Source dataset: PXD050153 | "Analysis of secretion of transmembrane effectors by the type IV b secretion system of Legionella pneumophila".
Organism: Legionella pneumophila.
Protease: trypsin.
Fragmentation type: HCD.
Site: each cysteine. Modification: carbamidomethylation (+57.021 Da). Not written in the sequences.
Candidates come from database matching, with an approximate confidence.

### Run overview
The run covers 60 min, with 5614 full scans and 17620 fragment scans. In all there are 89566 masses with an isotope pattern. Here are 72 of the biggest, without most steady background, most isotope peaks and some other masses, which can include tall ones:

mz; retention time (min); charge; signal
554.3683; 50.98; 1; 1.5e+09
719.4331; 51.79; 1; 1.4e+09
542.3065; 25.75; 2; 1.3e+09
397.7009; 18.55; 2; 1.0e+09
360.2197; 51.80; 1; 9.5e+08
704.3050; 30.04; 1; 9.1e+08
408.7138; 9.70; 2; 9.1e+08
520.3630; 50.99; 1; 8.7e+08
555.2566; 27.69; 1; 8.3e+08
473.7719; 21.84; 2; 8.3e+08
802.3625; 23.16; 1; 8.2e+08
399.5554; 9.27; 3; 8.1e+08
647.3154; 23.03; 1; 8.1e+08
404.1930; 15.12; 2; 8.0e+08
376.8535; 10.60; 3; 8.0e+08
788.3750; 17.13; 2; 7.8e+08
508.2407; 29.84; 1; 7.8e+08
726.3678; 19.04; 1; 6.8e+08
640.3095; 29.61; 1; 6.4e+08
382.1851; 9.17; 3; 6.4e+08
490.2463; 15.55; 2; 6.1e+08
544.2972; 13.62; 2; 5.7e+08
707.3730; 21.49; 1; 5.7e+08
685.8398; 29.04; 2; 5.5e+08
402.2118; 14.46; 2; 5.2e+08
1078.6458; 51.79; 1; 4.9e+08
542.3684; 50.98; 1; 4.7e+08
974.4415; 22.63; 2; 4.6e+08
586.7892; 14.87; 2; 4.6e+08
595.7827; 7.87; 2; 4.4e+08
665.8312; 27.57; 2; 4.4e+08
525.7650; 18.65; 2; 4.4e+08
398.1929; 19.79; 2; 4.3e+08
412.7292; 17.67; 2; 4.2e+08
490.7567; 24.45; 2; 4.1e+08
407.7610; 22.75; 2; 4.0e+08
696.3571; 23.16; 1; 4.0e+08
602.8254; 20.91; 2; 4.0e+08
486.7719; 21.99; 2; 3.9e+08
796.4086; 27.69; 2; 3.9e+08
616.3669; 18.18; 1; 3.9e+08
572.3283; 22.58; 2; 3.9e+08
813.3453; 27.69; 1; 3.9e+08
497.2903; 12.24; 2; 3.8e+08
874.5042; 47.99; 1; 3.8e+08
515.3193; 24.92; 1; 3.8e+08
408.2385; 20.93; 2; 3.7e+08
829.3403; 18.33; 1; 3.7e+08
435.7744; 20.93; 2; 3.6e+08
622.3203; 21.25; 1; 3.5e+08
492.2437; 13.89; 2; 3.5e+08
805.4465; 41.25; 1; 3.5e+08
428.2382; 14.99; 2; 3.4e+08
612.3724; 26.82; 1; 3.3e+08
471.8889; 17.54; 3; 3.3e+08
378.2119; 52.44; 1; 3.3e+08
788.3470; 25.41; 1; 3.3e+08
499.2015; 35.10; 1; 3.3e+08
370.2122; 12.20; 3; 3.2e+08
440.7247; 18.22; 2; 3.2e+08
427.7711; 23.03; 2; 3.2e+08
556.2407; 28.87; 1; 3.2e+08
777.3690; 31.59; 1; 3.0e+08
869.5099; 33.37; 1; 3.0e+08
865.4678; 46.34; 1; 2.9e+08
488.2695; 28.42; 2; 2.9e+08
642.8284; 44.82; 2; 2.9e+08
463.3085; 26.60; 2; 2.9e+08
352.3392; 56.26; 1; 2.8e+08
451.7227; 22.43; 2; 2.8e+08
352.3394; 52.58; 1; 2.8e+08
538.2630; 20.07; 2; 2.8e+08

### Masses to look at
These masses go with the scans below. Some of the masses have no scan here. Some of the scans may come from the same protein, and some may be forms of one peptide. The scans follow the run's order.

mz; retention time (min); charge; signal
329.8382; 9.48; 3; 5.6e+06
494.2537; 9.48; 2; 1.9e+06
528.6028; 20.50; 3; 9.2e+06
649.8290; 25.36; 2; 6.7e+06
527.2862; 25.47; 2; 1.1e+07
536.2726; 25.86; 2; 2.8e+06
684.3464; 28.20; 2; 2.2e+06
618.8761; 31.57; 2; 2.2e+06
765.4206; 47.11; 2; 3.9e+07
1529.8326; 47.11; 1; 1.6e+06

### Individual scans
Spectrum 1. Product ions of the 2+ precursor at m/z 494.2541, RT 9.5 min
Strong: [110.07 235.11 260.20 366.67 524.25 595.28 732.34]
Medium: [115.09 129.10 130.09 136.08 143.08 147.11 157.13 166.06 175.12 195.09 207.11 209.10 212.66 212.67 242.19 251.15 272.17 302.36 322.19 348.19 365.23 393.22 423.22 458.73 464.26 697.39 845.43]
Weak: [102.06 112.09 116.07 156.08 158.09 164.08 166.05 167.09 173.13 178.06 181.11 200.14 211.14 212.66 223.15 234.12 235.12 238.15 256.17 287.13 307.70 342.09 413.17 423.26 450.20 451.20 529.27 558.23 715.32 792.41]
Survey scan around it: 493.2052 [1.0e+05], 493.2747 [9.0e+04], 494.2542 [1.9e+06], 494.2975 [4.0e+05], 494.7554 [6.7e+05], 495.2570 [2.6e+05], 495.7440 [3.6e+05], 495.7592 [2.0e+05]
Likeliest peptide: AAIHAGYER
Confidence in the match: very high, 99%
Fragment assignments: y1 = 175.12, y4 = 524.25, y5 = 595.28, y6 = 732.34, y6^2+ = 366.67, y7 = 845.43, y7^2+ = 423.22, y8^2+ = 458.73, b2 = 143.08, b3 = 256.17, b4 = 393.22, b5 = 464.26, y1-NH3 = 158.09, y2-NH3 = 287.13, y3-NH3 = 450.20, y6-NH3 = 715.32, b3-H2O = 238.15, a2 = 115.09, a4 = 365.23, int. HA-CO = 181.11, int. HA = 209.10, int. IH-CO = 223.15, int. IH = 251.15, int. AIH = 322.19, imm E = 102.06, imm H = 110.07, imm R-NH3 = 112.09, imm Y = 136.08

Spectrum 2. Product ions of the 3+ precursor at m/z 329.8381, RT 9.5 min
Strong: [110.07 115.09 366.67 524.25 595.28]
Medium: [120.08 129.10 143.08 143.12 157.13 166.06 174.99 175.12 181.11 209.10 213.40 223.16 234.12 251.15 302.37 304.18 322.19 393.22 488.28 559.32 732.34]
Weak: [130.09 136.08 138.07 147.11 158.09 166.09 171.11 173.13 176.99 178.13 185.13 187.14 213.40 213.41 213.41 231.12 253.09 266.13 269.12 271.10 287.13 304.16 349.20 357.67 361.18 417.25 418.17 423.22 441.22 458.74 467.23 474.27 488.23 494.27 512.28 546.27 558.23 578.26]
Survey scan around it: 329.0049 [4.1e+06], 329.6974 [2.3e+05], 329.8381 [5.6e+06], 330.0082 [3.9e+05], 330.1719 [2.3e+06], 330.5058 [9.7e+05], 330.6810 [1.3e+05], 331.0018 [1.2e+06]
The same neutral mass as scan 1, at another charge and at about the same time. Shared peaks include that scan's b4, y1, y4, y5, y6, y6^2+, y7^2+ and y8^2+.
Likeliest peptide: AAIHAGYER
Confidence in the match: very high, 99%
Fragment assignments: y1 = 175.12, y2 = 304.16, y3 = 467.23, y4 = 524.25, y5 = 595.28, y6 = 732.34, y6^2+ = 366.67, y7^2+ = 423.22, y8^2+ = 458.74, b2 = 143.08, b4 = 393.22, y1-NH3 = 158.09, y2-NH3 = 287.13, y5-NH3 = 578.26, y6-H2O^2+ = 357.67, a2 = 115.09, int. AI-CO = 157.13, int. HA-CO = 181.11, int. AI = 185.13, int. HA = 209.10, int. IH-CO = 223.16, int. IH = 251.15, int. HAG = 266.13, int. AIH = 322.19, imm H = 110.07, imm Y = 136.08

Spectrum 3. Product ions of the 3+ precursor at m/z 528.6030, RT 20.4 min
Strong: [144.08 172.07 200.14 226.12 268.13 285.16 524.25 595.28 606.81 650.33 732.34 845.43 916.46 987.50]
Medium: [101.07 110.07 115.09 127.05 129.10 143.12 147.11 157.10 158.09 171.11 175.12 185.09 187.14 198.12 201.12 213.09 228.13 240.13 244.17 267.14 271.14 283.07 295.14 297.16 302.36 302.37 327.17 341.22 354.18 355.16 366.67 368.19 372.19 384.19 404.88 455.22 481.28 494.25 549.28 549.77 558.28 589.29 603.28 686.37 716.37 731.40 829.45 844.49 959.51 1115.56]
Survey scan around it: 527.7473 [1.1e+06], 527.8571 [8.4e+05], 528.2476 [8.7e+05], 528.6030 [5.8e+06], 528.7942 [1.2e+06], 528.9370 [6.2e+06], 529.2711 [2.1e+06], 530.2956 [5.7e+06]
Relative to scan 1, the neutral mass is about 596.29 Da heavier. Shared peaks include scan 1's y1, y4, y5, y6, y6^2+ and y7.
Likeliest peptide: NGLSPQAAIHAGYER
Confidence in the match: very high, 99%
Fragment assignments: y1 = 175.12, y4 = 524.25, y5 = 595.28, y6 = 732.34, y6^2+ = 366.67, y7 = 845.43, y8 = 916.46, y9 = 987.50, y9^2+ = 494.25, y10 = 1115.56, y10^2+ = 558.28, y11^2+ = 606.81, y12^2+ = 650.33, b2 = 172.07, b3 = 285.16, b4 = 372.19, y1-NH3 = 158.09, y10-H2O^2+ = 549.28, y10-NH3^2+ = 549.77, b3-H2O = 267.14, b3-NH3 = 268.13, b4-H2O = 354.18, b4-NH3 = 355.16, a2 = 144.08, int. GL-CO = 143.12, int. SP-CO = 157.10, int. GL = 171.11, int. SP = 185.09, int. PQ-CO = 198.12, int. LS = 201.12, int. PQ = 226.12, int. QAA = 271.14, int. PQA = 297.16, int. PQAA = 368.19, int. SPQA = 384.19, int. PQAAI = 481.28, imm Q = 101.07, imm H = 110.07

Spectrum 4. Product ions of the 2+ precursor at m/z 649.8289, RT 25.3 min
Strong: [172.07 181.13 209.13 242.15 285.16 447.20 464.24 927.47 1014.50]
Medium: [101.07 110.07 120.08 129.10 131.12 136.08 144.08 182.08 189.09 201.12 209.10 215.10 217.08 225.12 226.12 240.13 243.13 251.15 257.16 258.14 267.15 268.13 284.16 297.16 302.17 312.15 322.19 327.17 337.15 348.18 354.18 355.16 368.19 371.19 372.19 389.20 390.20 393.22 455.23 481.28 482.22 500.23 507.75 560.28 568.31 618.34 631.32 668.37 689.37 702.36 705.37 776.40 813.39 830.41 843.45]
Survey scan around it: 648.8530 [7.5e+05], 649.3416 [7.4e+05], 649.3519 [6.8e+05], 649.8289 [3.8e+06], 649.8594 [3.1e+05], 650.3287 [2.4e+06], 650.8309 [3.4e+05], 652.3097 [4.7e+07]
Relative to scan 3, this peptide measures about 285.14 Da lighter. Recurring here: scan 3's b2, b3 and b4. Shifted by that mass: that scan's y6 to 447.20 (y4 here), y7 to 560.28 (y5 here), y8 to 631.32 (y6 here), y9 to 702.36 (y7 here), y10 to 830.41 (y8 here).
Likeliest peptide: NGLSPQAAIHAGY
Confidence in the match: very high, 99%
Fragment assignments: y1 = 182.08, y4 = 447.20, y5 = 560.28, y6 = 631.32, y7 = 702.36, y8 = 830.41, y9 = 927.47, y9^2+ = 464.24, y10 = 1014.50, y10^2+ = 507.75, b2 = 172.07, b3 = 285.16, b4 = 372.19, y8-NH3 = 813.39, b3-H2O = 267.15, b3-NH3 = 268.13, b4-H2O = 354.18, b4-NH3 = 355.16, a2 = 144.08, a3 = 257.16, int. LS = 201.12, int. HA = 209.10, int. PQ = 226.12, int. GLS-H2O = 240.13, int. IH = 251.15, int. GLS = 258.14, int. PQA = 297.16, int. AIH = 322.19, int. PQAA = 368.19, int. AAIH = 393.22, int. PQAAI = 481.28, int. PQAAIH = 618.34, imm Q = 101.07, imm H = 110.07, imm Y = 136.08

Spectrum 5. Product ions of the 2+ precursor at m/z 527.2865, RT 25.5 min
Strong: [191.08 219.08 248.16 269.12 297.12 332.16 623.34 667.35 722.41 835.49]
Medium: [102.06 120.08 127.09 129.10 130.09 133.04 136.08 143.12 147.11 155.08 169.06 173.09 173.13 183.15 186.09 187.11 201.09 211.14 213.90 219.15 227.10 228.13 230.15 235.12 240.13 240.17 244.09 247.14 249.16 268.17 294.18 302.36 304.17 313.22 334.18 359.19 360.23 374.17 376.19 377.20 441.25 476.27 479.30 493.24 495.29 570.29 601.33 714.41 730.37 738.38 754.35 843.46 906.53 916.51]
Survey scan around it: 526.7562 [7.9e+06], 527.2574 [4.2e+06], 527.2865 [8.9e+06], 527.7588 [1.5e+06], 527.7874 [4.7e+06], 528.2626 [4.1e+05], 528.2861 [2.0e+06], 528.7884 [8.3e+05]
Likeliest peptide: M[Oxidation]AIVFVETK
Confidence in the match: very high, 99%
Fragment assignments: y1 = 147.11, y2 = 248.16, y3 = 377.20, y4 = 476.27, y5 = 623.34, y6 = 722.41, y7 = 835.49, y8 = 906.53, b2 = 219.08, b3 = 332.16, y1-H2O = 129.10, y1-NH3 = 130.09, y2-H2O = 230.15, y3-H2O = 359.19, b2-CH4SO = 155.08, b3-CH4SO = 268.17, b8-CH4SO = 843.46, a2 = 191.08, a3 = 304.17, precursor-CH4SO^2+ = 495.29, int. VF-CO = 219.15, int. VF = 247.14, int. IVF = 360.23, int. FVE = 376.19, imm E = 102.06, imm F = 120.08
Another precursor seems to contribute: EGGAAPEFFK, 2+, precursor 526.76. Ions: b3 = 244.09, y2 = 294.18, y3 = 441.25, y4 = 570.29, y5 = 667.35, y6 = 738.38

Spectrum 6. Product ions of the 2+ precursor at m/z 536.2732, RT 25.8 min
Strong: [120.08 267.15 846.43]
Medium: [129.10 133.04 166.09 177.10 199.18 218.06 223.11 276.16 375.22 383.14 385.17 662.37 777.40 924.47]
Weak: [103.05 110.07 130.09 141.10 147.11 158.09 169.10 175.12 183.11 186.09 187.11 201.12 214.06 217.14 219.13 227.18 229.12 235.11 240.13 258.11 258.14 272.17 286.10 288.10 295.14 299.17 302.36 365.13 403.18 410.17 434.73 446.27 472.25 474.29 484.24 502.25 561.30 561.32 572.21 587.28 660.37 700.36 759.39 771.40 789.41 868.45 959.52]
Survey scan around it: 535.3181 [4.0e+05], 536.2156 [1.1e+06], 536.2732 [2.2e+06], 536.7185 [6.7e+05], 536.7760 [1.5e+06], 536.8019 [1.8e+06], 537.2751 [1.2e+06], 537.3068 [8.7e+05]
Likeliest peptide: FFDTSVVEK
Confidence in the match: very high, 99%
Fragment assignments: y1 = 147.11, y2 = 276.16, y3 = 375.22, y4 = 474.29, y5 = 561.32, y6 = 662.37, y7 = 777.40, y8 = 924.47, b2 = 295.14, b3 = 410.17, y1-H2O = 129.10, y1-NH3 = 130.09, y2-H2O = 258.14, y7-H2O = 759.39, a2 = 267.15, int. SV-H2O = 169.10, int. SV = 187.11, int. VE-CO = 201.12, int. VE = 229.12, int. DTSV = 403.18, imm F = 120.08

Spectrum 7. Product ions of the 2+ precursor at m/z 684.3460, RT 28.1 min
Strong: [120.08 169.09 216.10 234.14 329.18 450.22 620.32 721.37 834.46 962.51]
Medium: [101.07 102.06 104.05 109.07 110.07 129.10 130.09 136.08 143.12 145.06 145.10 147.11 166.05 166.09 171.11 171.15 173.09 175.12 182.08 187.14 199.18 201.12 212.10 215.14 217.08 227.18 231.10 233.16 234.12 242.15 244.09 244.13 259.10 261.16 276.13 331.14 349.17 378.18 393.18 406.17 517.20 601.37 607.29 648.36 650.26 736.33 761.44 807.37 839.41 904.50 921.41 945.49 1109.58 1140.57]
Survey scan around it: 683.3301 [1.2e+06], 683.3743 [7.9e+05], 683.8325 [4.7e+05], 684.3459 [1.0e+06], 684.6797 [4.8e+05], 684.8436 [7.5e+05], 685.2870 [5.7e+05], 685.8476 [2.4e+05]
Likeliest peptide: GSNFQITGLTDSK
Confidence in the match: very high, 99%
Fragment assignments: y1 = 147.11, y2 = 234.14, y3 = 349.17, y4 = 450.22, y6 = 620.32, y7 = 721.37, y8 = 834.46, y9 = 962.51, y10 = 1109.58, b2 = 145.06, b3 = 259.10, b4 = 406.17, y1-H2O = 129.10, y1-NH3 = 130.09, y9-NH3 = 945.49, b5-NH3 = 517.20, a4 = 378.18, imm Q = 101.07, imm F = 120.08

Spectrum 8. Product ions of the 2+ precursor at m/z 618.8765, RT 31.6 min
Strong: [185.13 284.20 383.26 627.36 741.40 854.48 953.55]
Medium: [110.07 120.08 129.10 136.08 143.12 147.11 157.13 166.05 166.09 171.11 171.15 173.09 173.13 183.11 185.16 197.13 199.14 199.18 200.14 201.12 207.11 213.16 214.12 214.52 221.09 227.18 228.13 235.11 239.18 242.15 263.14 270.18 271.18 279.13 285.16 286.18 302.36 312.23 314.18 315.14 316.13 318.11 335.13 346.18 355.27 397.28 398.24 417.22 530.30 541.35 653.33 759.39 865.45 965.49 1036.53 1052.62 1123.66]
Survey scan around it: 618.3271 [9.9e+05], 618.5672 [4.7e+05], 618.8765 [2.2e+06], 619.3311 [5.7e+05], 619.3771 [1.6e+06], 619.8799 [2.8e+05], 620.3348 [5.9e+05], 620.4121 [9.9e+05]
Likeliest peptide: IAVVINPIAGGGR
Confidence in the match: very high, 99%
Fragment assignments: y4 = 346.18, y5 = 417.22, y6 = 530.30, y7 = 627.36, y7^2+ = 314.18, y8 = 741.40, y9 = 854.48, y10 = 953.55, y11 = 1052.62, y12 = 1123.66, b2 = 185.13, b3 = 284.20, b4 = 383.26, a2 = 157.13, a4 = 355.27, int. AV-CO = 143.12, int. AV = 171.11, int. VV-CO = 171.15, int. VI-CO = 185.16, int. VV = 199.14, int. IN-CO = 200.14, int. VI = 213.16, int. IN = 228.13, int. IAG = 242.15, int. AVV = 270.18, int. VVI = 312.23

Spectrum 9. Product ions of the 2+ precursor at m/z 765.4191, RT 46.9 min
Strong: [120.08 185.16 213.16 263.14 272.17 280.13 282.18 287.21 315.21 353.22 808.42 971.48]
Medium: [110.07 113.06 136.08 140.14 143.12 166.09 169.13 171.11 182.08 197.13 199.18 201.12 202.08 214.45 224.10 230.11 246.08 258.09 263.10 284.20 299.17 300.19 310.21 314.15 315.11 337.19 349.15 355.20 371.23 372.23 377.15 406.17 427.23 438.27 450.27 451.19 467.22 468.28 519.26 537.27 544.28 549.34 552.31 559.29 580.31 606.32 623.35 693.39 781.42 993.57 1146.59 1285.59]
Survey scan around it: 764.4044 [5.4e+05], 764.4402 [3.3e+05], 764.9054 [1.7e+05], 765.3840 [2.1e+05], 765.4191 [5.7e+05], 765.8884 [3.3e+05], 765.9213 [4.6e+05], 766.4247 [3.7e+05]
Likeliest peptide: VISAPVIQNALGSNF
Confidence in the match: very high, 99%
Fragment assignments: y1 = 166.09, y2 = 280.13, y5 = 537.27, b2 = 213.16, b3 = 300.19, b4 = 371.23, b5 = 468.28, b10 = 993.57, y2-NH3 = 263.10, y3-H2O = 349.15, y4-H2O = 406.17, y5-H2O = 519.26, b3-H2O = 282.18, b4-H2O = 353.22, b5-H2O = 450.27, b6-H2O = 549.34, a2 = 185.16, int. NAL = 299.17, int. PVI = 310.21, int. QNA = 314.15, int. SAPV = 355.20, int. IQNA = 427.23, int. PVIQ = 438.27, int. PVIQN = 552.31, int. PVIQNA = 623.35, imm F = 120.08

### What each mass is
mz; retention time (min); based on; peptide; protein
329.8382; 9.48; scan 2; AAIHAGYER; secD
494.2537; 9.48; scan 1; AAIHAGYER; secD
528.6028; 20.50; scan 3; NGLSPQAAIHAGYER; secD
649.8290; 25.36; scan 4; NGLSPQAAIHAGY; secD
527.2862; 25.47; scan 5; M[Oxidation]AIVFVETK; secD
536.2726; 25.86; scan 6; FFDTSVVEK; Adenylate/guanylate cyclase domain-containing protein (A0AAN5Q2L7)
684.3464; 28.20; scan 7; GSNFQITGLTDSK; secD
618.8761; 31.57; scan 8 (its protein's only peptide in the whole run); IAVVINPIAGGGR; Diacylglycerol kinase family lipid kinase (A0AAN5TAZ8) (rests on one peptide)
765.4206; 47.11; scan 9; VISAPVIQNALGSNF; secD
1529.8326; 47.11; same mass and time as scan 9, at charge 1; VISAPVIQNALGSNF; secD

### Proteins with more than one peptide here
- Scans 1, 2, 3, 4, 5, 7 and 9: 6 peptides of Protein translocase subunit SecD (secD, A0A128WSD9). These scans cover residues 366-374, 394-417 and 535-549 of its 618 residues.